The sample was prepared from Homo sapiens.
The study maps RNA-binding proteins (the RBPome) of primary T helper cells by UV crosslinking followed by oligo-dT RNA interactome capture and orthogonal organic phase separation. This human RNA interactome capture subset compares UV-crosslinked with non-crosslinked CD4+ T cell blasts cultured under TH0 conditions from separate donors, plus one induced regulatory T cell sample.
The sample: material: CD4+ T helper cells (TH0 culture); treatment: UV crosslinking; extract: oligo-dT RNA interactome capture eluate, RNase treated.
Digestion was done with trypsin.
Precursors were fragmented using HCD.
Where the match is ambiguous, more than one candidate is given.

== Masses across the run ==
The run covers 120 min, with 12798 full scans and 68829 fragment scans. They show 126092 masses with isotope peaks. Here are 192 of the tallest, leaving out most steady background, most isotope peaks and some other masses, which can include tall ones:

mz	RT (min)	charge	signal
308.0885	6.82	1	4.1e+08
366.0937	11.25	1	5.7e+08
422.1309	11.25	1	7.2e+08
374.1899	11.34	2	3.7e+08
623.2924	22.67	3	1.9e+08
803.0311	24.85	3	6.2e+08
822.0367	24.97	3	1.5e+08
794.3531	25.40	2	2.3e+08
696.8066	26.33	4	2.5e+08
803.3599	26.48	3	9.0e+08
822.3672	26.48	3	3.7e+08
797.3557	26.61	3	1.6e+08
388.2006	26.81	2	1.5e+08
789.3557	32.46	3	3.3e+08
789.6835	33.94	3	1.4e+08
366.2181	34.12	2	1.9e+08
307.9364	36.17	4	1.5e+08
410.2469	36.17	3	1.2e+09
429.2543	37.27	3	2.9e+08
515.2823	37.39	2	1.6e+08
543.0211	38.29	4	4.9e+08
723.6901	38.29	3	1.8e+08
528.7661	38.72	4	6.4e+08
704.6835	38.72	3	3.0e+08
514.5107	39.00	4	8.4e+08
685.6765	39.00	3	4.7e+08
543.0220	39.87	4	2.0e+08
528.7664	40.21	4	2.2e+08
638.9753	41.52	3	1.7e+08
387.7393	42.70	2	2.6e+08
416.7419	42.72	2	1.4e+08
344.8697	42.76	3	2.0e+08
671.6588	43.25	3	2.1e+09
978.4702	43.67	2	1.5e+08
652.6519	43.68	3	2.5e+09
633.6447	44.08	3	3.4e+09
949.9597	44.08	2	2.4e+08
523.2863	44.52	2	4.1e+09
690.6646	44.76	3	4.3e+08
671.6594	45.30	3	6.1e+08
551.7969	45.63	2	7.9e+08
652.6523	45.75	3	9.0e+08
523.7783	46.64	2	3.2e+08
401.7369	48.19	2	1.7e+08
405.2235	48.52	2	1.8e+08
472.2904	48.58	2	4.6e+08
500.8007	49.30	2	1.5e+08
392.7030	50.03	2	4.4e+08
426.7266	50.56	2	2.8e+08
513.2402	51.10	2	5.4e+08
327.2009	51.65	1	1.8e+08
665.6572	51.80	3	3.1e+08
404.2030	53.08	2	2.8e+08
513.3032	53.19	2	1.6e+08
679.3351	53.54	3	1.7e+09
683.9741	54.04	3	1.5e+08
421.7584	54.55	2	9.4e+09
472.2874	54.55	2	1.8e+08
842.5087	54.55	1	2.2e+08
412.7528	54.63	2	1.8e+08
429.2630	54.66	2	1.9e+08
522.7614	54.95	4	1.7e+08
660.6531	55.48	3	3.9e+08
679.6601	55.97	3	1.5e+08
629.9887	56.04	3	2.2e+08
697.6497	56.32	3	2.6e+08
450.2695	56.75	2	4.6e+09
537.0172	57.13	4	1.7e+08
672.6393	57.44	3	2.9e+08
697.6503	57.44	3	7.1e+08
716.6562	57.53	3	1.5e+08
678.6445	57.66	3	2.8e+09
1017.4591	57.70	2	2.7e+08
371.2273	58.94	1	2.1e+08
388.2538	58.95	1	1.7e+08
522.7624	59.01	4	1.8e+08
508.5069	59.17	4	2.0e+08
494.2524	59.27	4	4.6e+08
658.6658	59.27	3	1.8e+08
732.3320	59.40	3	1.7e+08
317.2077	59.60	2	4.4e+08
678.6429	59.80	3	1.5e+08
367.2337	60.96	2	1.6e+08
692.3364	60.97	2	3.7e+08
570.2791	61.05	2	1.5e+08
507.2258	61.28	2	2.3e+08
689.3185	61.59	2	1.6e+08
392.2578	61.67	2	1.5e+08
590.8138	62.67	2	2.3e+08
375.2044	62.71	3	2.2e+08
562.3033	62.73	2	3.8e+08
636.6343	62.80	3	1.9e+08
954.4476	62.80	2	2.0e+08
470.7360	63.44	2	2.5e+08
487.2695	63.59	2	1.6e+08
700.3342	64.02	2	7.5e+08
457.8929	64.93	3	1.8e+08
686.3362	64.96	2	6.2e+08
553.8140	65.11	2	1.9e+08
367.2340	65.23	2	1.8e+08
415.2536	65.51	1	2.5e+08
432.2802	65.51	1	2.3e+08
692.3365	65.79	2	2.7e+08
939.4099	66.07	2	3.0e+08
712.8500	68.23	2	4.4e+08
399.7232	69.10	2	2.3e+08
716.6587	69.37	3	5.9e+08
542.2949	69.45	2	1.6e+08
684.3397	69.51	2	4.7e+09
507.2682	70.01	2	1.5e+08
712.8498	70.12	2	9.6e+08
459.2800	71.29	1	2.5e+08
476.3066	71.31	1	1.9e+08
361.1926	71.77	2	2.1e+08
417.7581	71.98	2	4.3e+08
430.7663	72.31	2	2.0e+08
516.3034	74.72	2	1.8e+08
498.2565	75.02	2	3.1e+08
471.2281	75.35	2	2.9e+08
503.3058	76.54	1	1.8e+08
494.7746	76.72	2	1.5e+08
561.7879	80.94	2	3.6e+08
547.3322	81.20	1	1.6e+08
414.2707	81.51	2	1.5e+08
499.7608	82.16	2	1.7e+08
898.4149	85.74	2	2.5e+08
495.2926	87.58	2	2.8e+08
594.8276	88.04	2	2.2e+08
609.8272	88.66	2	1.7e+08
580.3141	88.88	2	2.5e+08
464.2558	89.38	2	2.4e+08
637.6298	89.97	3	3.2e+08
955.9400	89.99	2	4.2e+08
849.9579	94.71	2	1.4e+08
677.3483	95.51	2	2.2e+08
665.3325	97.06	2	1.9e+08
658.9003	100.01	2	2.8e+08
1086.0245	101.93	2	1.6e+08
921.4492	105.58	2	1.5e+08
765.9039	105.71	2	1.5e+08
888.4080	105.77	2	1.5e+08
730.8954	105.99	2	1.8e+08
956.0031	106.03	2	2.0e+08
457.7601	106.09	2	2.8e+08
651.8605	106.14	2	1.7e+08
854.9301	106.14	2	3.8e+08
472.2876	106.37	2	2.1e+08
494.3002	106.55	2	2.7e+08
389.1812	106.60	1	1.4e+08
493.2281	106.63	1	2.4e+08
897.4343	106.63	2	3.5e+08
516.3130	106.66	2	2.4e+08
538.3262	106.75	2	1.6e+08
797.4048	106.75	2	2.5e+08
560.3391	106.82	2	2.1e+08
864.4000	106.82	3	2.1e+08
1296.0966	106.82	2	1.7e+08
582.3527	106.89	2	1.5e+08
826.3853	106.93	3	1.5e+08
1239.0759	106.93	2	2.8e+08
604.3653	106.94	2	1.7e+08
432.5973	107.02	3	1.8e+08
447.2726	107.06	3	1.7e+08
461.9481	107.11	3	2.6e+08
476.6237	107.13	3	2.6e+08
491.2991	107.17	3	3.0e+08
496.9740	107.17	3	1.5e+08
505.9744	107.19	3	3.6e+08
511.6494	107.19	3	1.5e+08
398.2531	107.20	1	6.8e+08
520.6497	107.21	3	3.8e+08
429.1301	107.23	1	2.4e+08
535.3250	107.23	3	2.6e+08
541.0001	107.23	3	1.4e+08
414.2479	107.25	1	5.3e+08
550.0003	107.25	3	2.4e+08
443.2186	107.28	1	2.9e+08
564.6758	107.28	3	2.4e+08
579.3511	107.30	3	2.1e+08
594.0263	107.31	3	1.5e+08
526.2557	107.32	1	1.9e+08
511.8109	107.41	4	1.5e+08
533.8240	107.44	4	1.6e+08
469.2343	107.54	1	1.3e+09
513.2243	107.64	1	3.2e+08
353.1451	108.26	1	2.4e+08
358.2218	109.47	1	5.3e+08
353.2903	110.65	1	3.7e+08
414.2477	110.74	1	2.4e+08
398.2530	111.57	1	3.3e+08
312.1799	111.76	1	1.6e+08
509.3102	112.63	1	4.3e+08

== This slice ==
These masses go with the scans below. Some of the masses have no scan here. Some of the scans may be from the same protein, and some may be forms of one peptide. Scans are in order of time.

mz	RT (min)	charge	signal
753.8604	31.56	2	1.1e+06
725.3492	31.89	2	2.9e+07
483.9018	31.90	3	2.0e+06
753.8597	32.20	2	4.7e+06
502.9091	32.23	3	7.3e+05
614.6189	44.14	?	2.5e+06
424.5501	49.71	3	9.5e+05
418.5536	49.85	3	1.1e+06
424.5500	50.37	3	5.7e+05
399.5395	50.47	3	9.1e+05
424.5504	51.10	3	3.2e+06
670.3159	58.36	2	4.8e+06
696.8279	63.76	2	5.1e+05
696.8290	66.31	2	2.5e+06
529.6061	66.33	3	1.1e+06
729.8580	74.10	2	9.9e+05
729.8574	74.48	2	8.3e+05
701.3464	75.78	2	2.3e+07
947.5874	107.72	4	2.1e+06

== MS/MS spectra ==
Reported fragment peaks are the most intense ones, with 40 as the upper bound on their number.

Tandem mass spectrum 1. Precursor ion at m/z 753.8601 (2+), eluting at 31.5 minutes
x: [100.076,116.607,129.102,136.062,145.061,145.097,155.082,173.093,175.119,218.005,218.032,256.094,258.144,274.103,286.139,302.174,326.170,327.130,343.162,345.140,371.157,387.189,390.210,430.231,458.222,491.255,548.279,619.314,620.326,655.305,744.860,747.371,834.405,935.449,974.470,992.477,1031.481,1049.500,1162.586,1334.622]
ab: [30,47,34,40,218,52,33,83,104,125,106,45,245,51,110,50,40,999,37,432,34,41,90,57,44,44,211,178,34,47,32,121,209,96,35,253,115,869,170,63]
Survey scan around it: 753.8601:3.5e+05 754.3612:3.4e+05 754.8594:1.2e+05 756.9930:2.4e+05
Identified fragments: [(175.119, "y1 +R"), (390.210, "y3 +SQ"), (491.255, "y4 +T"), (548.279, "y5 +G"), (619.314, "y6 +A"), (747.371, "y7 +Q"), (834.405, "y8 +S"), (935.449, "y9 +T"), (992.477, "y10 +G"), (1049.500, "y11 +G"), (1162.586, "y12 +L"), (1334.622, "y13 +D(+57.02)"), (173.093, "b2 +AT"), (345.140, "b3 +D(+57.02)"), (458.222, "b4 +L"), (974.470, "y10-H2O"), (1031.481, "y11-H2O"), (155.082, "b2-H2O"), (327.130, "b3-H2O"), (655.305, "b7-H2O"), (145.097, "a2"), (430.231, "a4"), (744.860, "parent-H2O++"), (256.094, "int(TD(+57.02)-H2O)"), (258.144, "int(D(+57.02)L-CO)"), (274.103, "int(TD(+57.02))"), (286.139, "int(D(+57.02)L)"), (343.162, "int(D(+57.02)LG)"), (387.189, "int(TD(+57.02)L)")]
Suggested sequence: ATD(+57.02)LGGTSQAGTSQR
Probability correct: 0.90
Protein: Zinc finger CCCH-type antiviral protein 1 (ZC3HAV1, Q7Z2W4)

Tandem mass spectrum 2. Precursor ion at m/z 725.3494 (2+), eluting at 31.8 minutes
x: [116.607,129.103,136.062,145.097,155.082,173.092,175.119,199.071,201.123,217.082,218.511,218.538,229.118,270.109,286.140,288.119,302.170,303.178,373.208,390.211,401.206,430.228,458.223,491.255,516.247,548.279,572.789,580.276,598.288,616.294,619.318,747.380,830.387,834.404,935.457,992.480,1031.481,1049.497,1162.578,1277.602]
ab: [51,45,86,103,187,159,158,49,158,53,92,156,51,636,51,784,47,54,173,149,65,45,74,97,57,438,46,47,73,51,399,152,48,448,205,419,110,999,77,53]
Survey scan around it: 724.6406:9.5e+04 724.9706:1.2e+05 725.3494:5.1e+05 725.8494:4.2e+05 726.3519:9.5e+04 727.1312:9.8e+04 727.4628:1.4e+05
Against scan 1, this peptide measures about 57.02 Da lighter. Recurring here: that scan's y5, y6, y7, y8, y9, y10, y11 and y12. Moved by the same mass: that scan's b3 to 288.119, b4 to 401.206, y13 to 1277.602.
Identified fragments: [(175.119, "y1 +R"), (303.178, "y2 +Q"), (390.211, "y3 +S"), (491.255, "y4 +T"), (548.279, "y5 +G"), (619.318, "y6 +A"), (747.380, "y7 +Q"), (834.404, "y8 +S"), (935.457, "y9 +T"), (992.480, "y10 +G"), (1049.497, "y11 +G"), (1162.578, "y12 +L"), (1277.602, "y13 +D"), (173.092, "b2 +AT"), (288.119, "b3 +D"), (401.206, "b4 +L"), (458.223, "b5 +G"), (616.294, "b7 +GT"), (1031.481, "y11-H2O"), (516.247, "y11-H2O++"), (572.789, "y12-H2O++"), (155.082, "b2-H2O"), (270.109, "b3-H2O"), (598.288, "b7-H2O"), (145.097, "a2"), (373.208, "a4"), (430.228, "a5"), (199.071, "int(TD-H2O)"), (201.123, "int(DL-CO)"), (217.082, "int(TD)"), (229.118, "int(DL)"), (286.140, "int(DLG)")]
Suggested sequence: ATDLGGTSQAGTSQR
Probability correct: 0.99
Protein: Zinc finger CCCH-type antiviral protein 1 (ZC3HAV1, Q7Z2W4)

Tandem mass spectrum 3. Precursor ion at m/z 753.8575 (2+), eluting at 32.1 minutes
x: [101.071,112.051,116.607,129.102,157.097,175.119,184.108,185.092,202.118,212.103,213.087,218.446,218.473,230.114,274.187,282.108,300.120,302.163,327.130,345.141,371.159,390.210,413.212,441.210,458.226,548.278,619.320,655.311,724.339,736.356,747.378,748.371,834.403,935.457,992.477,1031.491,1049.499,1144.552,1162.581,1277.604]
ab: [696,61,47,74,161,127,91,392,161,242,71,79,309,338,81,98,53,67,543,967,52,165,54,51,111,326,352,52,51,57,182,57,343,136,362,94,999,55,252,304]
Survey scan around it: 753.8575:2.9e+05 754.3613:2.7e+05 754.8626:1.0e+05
Same precursor as scan 1. A modification may sit on another residue here, which would move the fragments between the two sites. The peaks in common include scan 1's y5, y6, y7, y8, y9, y10, y11 and y12.
Identified fragments: [(175.119, "y1 +R"), (390.210, "y3 +SQ"), (548.278, "y5 +GT"), (619.320, "y6 +A"), (747.378, "y7 +Q"), (834.403, "y8 +S"), (935.457, "y9 +T"), (992.477, "y10 +G"), (1049.499, "y11 +G"), (1162.581, "y12 +L"), (1277.604, "y13 +D"), (230.114, "b2 +(+57.02)-AT"), (345.141, "b3 +D"), (458.226, "b4 +L"), (1031.491, "y11-H2O"), (212.103, "b2-H2O"), (327.130, "b3-H2O"), (655.311, "b7-H2O"), (101.071, "a1"), (202.118, "a2")]
Suggested sequence: (+57.02)-ATDLGGTSQAGTSQR
Probability correct: 0.70
Next best: another sequence or form [0.30]
Protein: Zinc finger CCCH-type antiviral protein 1 (ZC3HAV1, Q7Z2W4), if the peptide is right

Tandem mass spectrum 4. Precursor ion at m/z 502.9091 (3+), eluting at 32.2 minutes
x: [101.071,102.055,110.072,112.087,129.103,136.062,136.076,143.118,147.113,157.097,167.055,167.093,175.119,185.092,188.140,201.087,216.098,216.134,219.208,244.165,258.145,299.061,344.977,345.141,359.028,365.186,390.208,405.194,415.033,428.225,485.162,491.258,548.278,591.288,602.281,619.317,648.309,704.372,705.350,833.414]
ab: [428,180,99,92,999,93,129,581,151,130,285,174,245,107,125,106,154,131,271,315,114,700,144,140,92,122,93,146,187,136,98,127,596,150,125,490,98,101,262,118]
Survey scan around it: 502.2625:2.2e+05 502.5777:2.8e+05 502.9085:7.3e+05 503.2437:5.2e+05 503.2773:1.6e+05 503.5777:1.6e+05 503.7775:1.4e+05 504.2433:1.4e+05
Identified fragments: [(175.119, "y1 +R"), (390.208, "y3 +SQ"), (491.258, "y4 +T"), (548.278, "y5 +G"), (619.317, "y6 +A"), (345.141, "b3 +(+57.02)-ATD"), (365.186, "y7-H2O++"), (101.071, "a1"), (216.098, "int(GGT)"), (112.087, "imm. R-NH3")]
Suggested sequence: (+57.02)-ATDLGGTSQAGTSQR
Probability correct: 0.30
Next best: ATD(+57.02)LGGTSQAGTSQR [0.10]; another sequence or form [0.60]
The doubt is over which residue is modified.
Protein: Zinc finger CCCH-type antiviral protein 1 (ZC3HAV1, Q7Z2W4), if the peptide is right

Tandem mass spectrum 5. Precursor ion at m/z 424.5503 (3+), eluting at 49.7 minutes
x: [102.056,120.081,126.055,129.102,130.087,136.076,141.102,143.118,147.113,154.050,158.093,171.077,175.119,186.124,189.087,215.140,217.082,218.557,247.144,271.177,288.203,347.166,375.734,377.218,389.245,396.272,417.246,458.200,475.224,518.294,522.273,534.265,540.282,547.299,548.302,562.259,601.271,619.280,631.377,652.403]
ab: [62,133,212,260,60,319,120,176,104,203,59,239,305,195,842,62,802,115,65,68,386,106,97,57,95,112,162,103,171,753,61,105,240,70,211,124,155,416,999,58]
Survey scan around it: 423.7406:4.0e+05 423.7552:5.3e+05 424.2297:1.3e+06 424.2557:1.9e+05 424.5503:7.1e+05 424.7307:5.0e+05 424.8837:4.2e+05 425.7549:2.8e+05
Identified fragments: [(175.119, "y1 +R"), (347.166, "y2 +D(+57.02)"), (475.224, "y3 +Q"), (562.259, "y4 +S"), (619.280, "y5 +G"), (377.218, "b3 +KFT"), (540.282, "b4 +Y"), (158.093, "y1-NH3"), (458.200, "y3-NH3"), (601.271, "y5-H2O"), (522.273, "b4-H2O"), (120.081, "imm. F"), (136.076, "imm. Y")]
Suggested sequence: KFTYLGSQD(+57.02)R
Probability correct: 0.90
Protein: Zinc finger CCCH-type antiviral protein 1 (ZC3HAV1, Q7Z2W4)

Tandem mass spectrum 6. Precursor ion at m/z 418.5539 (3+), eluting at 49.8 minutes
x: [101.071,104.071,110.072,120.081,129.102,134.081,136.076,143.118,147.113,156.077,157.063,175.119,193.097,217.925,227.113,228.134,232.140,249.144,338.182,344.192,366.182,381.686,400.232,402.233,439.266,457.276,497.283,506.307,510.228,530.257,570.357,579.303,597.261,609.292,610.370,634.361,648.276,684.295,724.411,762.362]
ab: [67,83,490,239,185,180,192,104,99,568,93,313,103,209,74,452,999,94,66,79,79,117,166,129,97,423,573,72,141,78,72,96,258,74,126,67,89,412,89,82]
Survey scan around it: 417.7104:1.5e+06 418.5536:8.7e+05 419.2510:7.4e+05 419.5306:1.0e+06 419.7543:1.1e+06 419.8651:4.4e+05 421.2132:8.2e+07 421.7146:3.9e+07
Identified fragments: [(175.119, "y1 +R"), (338.182, "y2 +Y"), (510.228, "y3 +D(+57.02)"), (597.261, "y4 +S"), (684.295, "y5 +S"), (344.192, "b4"), (457.276, "b5 +L"), (570.357, "b6 +L"), (439.266, "b5-H2O"), (136.076, "imm. Y")]
Suggested sequence: KGTGLLSSD(+57.02)YR
Probability correct: 0.90
Protein: Zinc finger CCCH-type antiviral protein 1 (ZC3HAV1, Q7Z2W4)

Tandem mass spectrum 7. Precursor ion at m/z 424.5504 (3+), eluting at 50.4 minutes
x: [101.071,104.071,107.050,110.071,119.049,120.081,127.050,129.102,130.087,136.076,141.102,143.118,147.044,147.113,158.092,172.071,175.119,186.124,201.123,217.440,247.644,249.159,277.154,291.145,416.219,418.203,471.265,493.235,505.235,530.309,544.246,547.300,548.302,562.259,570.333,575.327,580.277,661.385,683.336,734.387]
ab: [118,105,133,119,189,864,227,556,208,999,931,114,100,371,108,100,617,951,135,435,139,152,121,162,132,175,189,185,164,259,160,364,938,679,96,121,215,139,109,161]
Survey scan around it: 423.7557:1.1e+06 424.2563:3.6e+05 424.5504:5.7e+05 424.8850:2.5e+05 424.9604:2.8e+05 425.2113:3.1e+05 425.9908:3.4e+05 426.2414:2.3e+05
Identified fragments: [(175.119, "y1 +R"), (418.203, "y3 +QD"), (505.235, "y4 +S"), (562.259, "y5 +G"), (186.124, "b1 +(+57.02)-K"), (158.092, "y1-NH3"), (544.246, "y5-H2O"), (580.277, "b4-NH3"), (249.159, "int(YL-CO)"), (277.154, "int(YL)"), (101.071, "imm. Q"), (120.081, "imm. F"), (136.076, "imm. Y")]
Suggested sequence: (+57.02)-KFTYLGSQDR
Probability correct: 0.50
Next best: K(+57.02)FTYLGSQDR [0.15]; another sequence or form [0.35]
The doubt is over which residue is modified.
Protein: Zinc finger CCCH-type antiviral protein 1 (ZC3HAV1, Q7Z2W4), if the peptide is right

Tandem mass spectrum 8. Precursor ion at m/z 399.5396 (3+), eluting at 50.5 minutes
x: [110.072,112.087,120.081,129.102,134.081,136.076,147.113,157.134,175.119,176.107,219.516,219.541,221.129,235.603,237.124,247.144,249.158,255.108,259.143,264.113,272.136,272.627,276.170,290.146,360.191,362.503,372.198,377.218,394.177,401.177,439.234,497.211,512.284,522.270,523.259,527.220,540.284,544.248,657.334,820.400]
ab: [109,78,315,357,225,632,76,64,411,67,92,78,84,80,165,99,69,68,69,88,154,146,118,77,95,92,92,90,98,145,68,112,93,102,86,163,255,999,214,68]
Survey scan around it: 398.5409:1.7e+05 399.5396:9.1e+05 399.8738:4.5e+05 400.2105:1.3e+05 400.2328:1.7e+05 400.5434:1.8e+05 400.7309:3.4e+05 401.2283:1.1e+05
Identified fragments: [(175.119, "y1 +R"), (272.136, "y2 +D(-18.01)"), (544.248, "y5 +GSQ"), (272.627, "y5++"), (657.334, "y6 +L"), (820.400, "y7 +Y"), (276.170, "b2 +KF"), (377.218, "b3 +T"), (540.284, "b4 +Y"), (255.108, "y2-NH3"), (235.603, "y4-NH3++"), (527.220, "y5-NH3"), (264.113, "y5-NH3++"), (259.143, "b2-NH3"), (360.191, "b3-NH3"), (522.270, "b4-H2O"), (523.259, "b4-NH3"), (512.284, "a4"), (112.087, "imm. R-NH3"), (120.081, "imm. F"), (136.076, "imm. Y")]
Suggested sequence: KFTYLGSQD(-18.01)R
Probability correct: 0.45
Next best: KFTYLGS(-18.01)QDR [0.45]
The doubt is over which residue is modified.
Protein: Zinc finger CCCH-type antiviral protein 1 (ZC3HAV1, Q7Z2W4)

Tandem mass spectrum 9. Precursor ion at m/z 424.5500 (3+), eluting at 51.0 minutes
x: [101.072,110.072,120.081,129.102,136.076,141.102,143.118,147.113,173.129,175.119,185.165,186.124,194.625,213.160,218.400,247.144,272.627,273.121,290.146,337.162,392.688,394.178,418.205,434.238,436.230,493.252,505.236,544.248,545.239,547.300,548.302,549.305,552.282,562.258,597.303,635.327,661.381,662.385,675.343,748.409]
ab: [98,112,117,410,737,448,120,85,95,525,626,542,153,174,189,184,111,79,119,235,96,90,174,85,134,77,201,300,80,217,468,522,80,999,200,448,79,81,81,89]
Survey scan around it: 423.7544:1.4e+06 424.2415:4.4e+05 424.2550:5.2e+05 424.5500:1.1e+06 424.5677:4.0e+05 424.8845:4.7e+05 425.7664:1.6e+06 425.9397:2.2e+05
Identified fragments: [(175.119, "y1 +R"), (290.146, "y2 +D"), (418.205, "y3 +Q"), (505.236, "y4 +S"), (562.258, "y5 +G"), (675.343, "y6 +L"), (186.124, "b1 +(+57.02)-K"), (434.238, "b3 +FT"), (597.303, "b4 +Y"), (273.121, "y2-NH3"), (544.248, "y5-H2O"), (272.627, "y5-H2O++"), (101.072, "imm. Q"), (120.081, "imm. F"), (136.076, "imm. Y")]
Suggested sequence: (+57.02)-KFTYLGSQDR
Probability correct: 0.60
Next best: K(+57.02)FTYLGSQDR [0.15]; another sequence or form [0.25]
The doubt is over which residue is modified.
Protein: Zinc finger CCCH-type antiviral protein 1 (ZC3HAV1, Q7Z2W4), if the peptide is right

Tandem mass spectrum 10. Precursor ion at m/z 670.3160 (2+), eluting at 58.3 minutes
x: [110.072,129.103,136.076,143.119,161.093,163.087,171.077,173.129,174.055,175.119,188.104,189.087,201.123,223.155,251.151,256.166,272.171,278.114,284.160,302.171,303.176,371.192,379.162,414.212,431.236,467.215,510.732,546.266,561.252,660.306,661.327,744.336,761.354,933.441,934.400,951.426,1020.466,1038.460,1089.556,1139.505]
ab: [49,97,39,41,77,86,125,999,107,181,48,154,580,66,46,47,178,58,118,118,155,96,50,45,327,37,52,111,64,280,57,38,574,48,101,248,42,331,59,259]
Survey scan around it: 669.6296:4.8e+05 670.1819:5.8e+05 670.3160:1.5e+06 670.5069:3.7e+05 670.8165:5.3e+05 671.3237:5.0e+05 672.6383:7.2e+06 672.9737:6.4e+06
Identified fragments: [(175.119, "y1 +R"), (303.176, "y3 +GA"), (431.236, "y4 +Q"), (546.266, "y5 +D"), (660.306, "y6 +N"), (761.354, "y7 +T"), (951.426, "y8 +W(+3.99)"), (1038.460, "y9 +S"), (1139.505, "y10 +T"), (201.123, "b2 +SL"), (302.171, "b3 +T"), (414.212, "y4-NH3"), (934.400, "y8-NH3"), (467.215, "y8-H2O++"), (510.732, "y9-H2O++"), (561.252, "y10-H2O++"), (284.160, "b3-H2O"), (371.192, "b4-H2O"), (173.129, "a2"), (161.093, "int(TS-CO)"), (171.077, "int(TS-H2O)"), (189.087, "int(TS)"), (278.114, "int(SW(+3.99))"), (379.162, "int(TSW(+3.99))")]
Suggested sequence: SLTSW(+3.99)TNDQGAR
Probability correct: 0.90
Protein: Zinc finger CCCH-type antiviral protein 1 (ZC3HAV1, Q7Z2W4)

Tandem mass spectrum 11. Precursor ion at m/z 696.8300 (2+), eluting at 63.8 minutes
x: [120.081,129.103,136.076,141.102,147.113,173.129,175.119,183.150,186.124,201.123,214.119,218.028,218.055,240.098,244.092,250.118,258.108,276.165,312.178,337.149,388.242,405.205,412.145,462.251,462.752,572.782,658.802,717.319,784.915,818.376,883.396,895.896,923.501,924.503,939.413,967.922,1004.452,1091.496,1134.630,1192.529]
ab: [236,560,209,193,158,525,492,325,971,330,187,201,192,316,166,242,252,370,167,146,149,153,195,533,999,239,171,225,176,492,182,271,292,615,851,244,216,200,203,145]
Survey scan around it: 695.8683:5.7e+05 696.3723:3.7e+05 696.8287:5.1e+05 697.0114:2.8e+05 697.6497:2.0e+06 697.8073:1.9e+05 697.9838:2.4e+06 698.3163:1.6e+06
Against scan 10, the neutral mass is about 53.03 Da heavier. Recurring here: that scan's b2 and y1. Moved by the same mass: that scan's y8 to 1004.452, y9 to 1091.496, y10 to 1192.529.
Identified fragments: [(175.119, "y1 +R"), (717.319, "y6"), (818.376, "y7 +T"), (1004.452, "y8 +W"), (1091.496, "y9 +S"), (1192.529, "y10 +T"), (201.123, "b2 +SL"), (173.129, "a2")]
Suggested sequence: SLTSWTND(+57.02)QGAR
Probability correct: 0.70
Next best: another sequence or form [0.30]
Protein: Zinc finger CCCH-type antiviral protein 1 (ZC3HAV1, Q7Z2W4), if the peptide is right

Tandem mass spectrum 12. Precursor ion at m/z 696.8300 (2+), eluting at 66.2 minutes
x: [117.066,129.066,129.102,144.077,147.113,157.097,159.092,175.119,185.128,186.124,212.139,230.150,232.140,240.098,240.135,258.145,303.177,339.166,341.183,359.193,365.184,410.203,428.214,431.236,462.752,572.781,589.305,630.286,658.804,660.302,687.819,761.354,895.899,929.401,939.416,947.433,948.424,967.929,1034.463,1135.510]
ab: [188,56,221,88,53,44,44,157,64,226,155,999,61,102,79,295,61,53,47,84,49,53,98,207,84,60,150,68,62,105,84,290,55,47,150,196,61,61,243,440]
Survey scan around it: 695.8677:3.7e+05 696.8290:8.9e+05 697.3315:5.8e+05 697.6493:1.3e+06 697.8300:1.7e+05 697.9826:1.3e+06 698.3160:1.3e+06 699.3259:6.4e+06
Compared with scan 10, this peptide measures about 53.03 Da heavier. Shared peaks include that scan's y1, y3, y4, y6 and y7.
Identified fragments: [(175.119, "y1 +R"), (303.177, "y3 +GA"), (431.236, "y4 +Q"), (660.302, "y6 +ND"), (761.354, "y7 +T"), (947.433, "y8 +W"), (1034.463, "y9 +S"), (1135.510, "y10 +T"), (258.145, "b2 +(+57.02)-SL"), (359.193, "b3 +T"), (240.135, "b2-H2O"), (341.183, "b3-H2O"), (428.214, "b4-H2O"), (117.066, "a1"), (230.150, "a2"), (687.819, "parent-H2O++"), (129.066, "int(GA)"), (159.092, "imm. W")]
Suggested sequence: (+57.02)-SLTSWTNDQGAR
Probability correct: 0.65
Next best: another sequence or form [0.35]
Protein: Zinc finger CCCH-type antiviral protein 1 (ZC3HAV1, Q7Z2W4), if the peptide is right

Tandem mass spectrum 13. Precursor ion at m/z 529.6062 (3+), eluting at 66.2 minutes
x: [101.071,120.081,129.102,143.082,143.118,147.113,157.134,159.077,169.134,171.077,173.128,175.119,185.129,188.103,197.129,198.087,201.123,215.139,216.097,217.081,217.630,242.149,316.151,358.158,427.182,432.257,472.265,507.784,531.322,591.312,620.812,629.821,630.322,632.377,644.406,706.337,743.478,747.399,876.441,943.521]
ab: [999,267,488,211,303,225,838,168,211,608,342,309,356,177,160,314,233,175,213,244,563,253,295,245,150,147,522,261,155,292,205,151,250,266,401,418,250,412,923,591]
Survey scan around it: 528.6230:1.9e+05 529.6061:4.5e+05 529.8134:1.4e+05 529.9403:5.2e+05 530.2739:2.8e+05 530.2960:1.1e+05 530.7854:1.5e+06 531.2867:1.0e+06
Identified fragments: [(147.113, "y1 +K"), (632.377, "y5"), (747.399, "y6 +D"), (943.521, "y8 +PV"), (472.265, "y8++"), (507.784, "y9++ +A"), (629.821, "y11++ +ED"), (216.097, "b2 +(+57.02)-AS"), (129.102, "y1-H2O"), (620.812, "y11-H2O++"), (198.087, "b2-H2O"), (101.071, "a1"), (188.103, "a2"), (427.182, "int(PVDD)")]
Suggested sequence: (+57.02)-ASLEDAPVDDLTRK
Probability correct: 0.70
Next best: another sequence or form [0.30]
Protein: Zinc finger CCCH-type antiviral protein 1 (ZC3HAV1, Q7Z2W4), if the peptide is right

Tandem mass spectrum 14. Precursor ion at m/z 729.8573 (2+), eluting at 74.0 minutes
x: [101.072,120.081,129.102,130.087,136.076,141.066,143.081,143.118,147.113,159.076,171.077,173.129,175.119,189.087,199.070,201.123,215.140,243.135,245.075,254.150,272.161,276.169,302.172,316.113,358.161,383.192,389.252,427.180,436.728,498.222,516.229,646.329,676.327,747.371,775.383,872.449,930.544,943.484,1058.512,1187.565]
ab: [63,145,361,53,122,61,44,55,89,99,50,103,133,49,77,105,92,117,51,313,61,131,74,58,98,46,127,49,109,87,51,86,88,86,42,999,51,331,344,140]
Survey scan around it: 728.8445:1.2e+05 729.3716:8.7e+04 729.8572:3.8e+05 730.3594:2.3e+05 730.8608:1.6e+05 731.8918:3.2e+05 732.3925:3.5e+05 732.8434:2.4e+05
Identified fragments: [(175.119, "y1 +R"), (276.169, "y2 +T"), (389.252, "y3 +L"), (676.327, "y5 +DD(+57.02)"), (872.449, "y7 +PV"), (436.728, "y7++"), (943.484, "y8 +A"), (1058.512, "y9 +D"), (1187.565, "y10 +E"), (159.076, "b2 +AS"), (272.161, "b3 +L"), (516.229, "b5 +ED"), (141.066, "b2-H2O"), (254.150, "b3-H2O"), (383.192, "b4-H2O"), (498.222, "b5-H2O"), (173.129, "int(SL-CO)"), (201.123, "int(SL)"), (215.140, "int(LT)"), (243.135, "int(LE)"), (316.113, "int(EDA)"), (358.161, "int(LED)")]
Suggested sequence: ASLEDAPVDD(+57.02)LTR
Probability correct: 0.35
Next best: ASLEDAPVD(+57.02)DLTR [0.35]; another sequence or form [0.30]
The doubt is over which residue is modified.
Protein: Zinc finger CCCH-type antiviral protein 1 (ZC3HAV1, Q7Z2W4), if the peptide is right

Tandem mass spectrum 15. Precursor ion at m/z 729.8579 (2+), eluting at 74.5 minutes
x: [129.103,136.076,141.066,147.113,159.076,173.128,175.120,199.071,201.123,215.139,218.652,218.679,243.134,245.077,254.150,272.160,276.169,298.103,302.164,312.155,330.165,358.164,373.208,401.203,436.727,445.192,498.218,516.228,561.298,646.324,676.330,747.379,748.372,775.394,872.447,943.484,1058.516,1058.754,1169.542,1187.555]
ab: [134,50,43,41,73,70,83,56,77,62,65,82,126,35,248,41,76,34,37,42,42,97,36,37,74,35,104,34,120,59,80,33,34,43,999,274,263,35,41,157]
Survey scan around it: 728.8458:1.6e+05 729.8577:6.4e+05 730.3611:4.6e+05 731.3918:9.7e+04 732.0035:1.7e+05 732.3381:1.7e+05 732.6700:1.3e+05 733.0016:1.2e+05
Identified fragments: [(175.120, "y1 +R"), (276.169, "y2 +T"), (561.298, "y4 +D(+57.02)L"), (676.330, "y5 +D"), (775.394, "y6 +V"), (872.447, "y7 +P"), (436.727, "y7++"), (943.484, "y8 +A"), (1058.516, "y9 +D"), (1187.555, "y10 +E"), (159.076, "b2 +AS"), (272.160, "b3 +L"), (401.203, "b4 +E"), (516.228, "b5 +D"), (1169.542, "y10-H2O"), (141.066, "b2-H2O"), (254.150, "b3-H2O"), (498.218, "b5-H2O"), (373.208, "a4"), (173.128, "int(SL-CO)"), (201.123, "int(SL)"), (215.139, "int(LT)"), (243.134, "int(LE)"), (245.077, "int(ED)"), (312.155, "int(PVD)"), (330.165, "int(SLE)"), (358.164, "int(LED)"), (445.192, "int(SLED)")]
Suggested sequence: ASLEDAPVDD(+57.02)LTR
Probability correct: 0.70
Next best: another sequence or form [0.30]
Protein: Zinc finger CCCH-type antiviral protein 1 (ZC3HAV1, Q7Z2W4), if the peptide is right

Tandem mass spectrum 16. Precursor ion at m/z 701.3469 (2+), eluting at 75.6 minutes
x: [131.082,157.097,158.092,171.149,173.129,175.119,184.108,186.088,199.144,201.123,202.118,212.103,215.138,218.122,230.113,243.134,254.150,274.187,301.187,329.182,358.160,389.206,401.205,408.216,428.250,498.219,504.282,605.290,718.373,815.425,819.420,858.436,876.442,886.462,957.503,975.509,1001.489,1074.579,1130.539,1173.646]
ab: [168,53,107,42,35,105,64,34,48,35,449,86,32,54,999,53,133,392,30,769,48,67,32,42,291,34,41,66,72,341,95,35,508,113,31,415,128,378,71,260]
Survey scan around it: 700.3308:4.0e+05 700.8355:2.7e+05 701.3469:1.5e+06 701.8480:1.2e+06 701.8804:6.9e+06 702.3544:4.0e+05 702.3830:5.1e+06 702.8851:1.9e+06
Identified fragments: [(175.119, "y1 +R"), (504.282, "y4 +DLT"), (718.373, "y6 +VD"), (815.425, "y7 +P"), (408.216, "y7++"), (886.462, "y8 +A"), (1001.489, "y9 +D"), (1130.539, "y10 +E"), (401.205, "b4"), (158.092, "y1-NH3"), (254.150, "b3-H2O"), (498.219, "b5-H2O"), (131.082, "a2"), (358.160, "int(LED)")]
Suggested sequence: ASLEDAPVDDLTR
Probability correct: 0.99
Protein: Zinc finger CCCH-type antiviral protein 1 (ZC3HAV1, Q7Z2W4)

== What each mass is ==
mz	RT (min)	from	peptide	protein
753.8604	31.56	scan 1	ATD(+57.02)LGGTSQAGTSQR	ZC3HAV1
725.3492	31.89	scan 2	ATDLGGTSQAGTSQR	ZC3HAV1
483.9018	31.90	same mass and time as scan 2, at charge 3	ATDLGGTSQAGTSQR	ZC3HAV1
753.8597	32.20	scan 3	(+57.02)-ATDLGGTSQAGTSQR (uncertain)	ZC3HAV1, if the peptide is right
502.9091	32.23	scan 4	(+57.02)-ATDLGGTSQAGTSQR (only a guess)	ZC3HAV1, if the peptide is right
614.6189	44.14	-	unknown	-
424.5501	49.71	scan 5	KFTYLGSQD(+57.02)R	ZC3HAV1
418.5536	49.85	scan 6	KGTGLLSSD(+57.02)YR	ZC3HAV1
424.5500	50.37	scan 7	(+57.02)-KFTYLGSQDR (only a guess)	ZC3HAV1, if the peptide is right
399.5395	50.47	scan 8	KFTYLGSQD(-18.01)R (site uncertain)	ZC3HAV1
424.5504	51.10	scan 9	(+57.02)-KFTYLGSQDR (uncertain)	ZC3HAV1, if the peptide is right
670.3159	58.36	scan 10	SLTSW(+3.99)TNDQGAR	ZC3HAV1
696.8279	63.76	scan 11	SLTSWTND(+57.02)QGAR (uncertain)	ZC3HAV1, if the peptide is right
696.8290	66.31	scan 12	(+57.02)-SLTSWTNDQGAR (uncertain)	ZC3HAV1, if the peptide is right
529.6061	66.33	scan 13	(+57.02)-ASLEDAPVDDLTRK (uncertain)	ZC3HAV1, if the peptide is right
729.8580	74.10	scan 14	ASLEDAPVDD(+57.02)LTR (only a guess)	ZC3HAV1, if the peptide is right
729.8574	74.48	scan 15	ASLEDAPVDD(+57.02)LTR (uncertain)	ZC3HAV1, if the peptide is right
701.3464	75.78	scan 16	ASLEDAPVDDLTR	ZC3HAV1
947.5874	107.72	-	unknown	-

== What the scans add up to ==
- Scans 1, 2, 5, 6, 8, 10 and 16: 5 peptides of Zinc finger CCCH-type antiviral protein 1 (ZC3HAV1, Q7Z2W4). These scans cover residues 283-305, 315-329, 361-372 and 401-411 of its 902 residues. Scans 3, 4, 7, 9, 11, 12, 13, 14 and 15 may belong here too.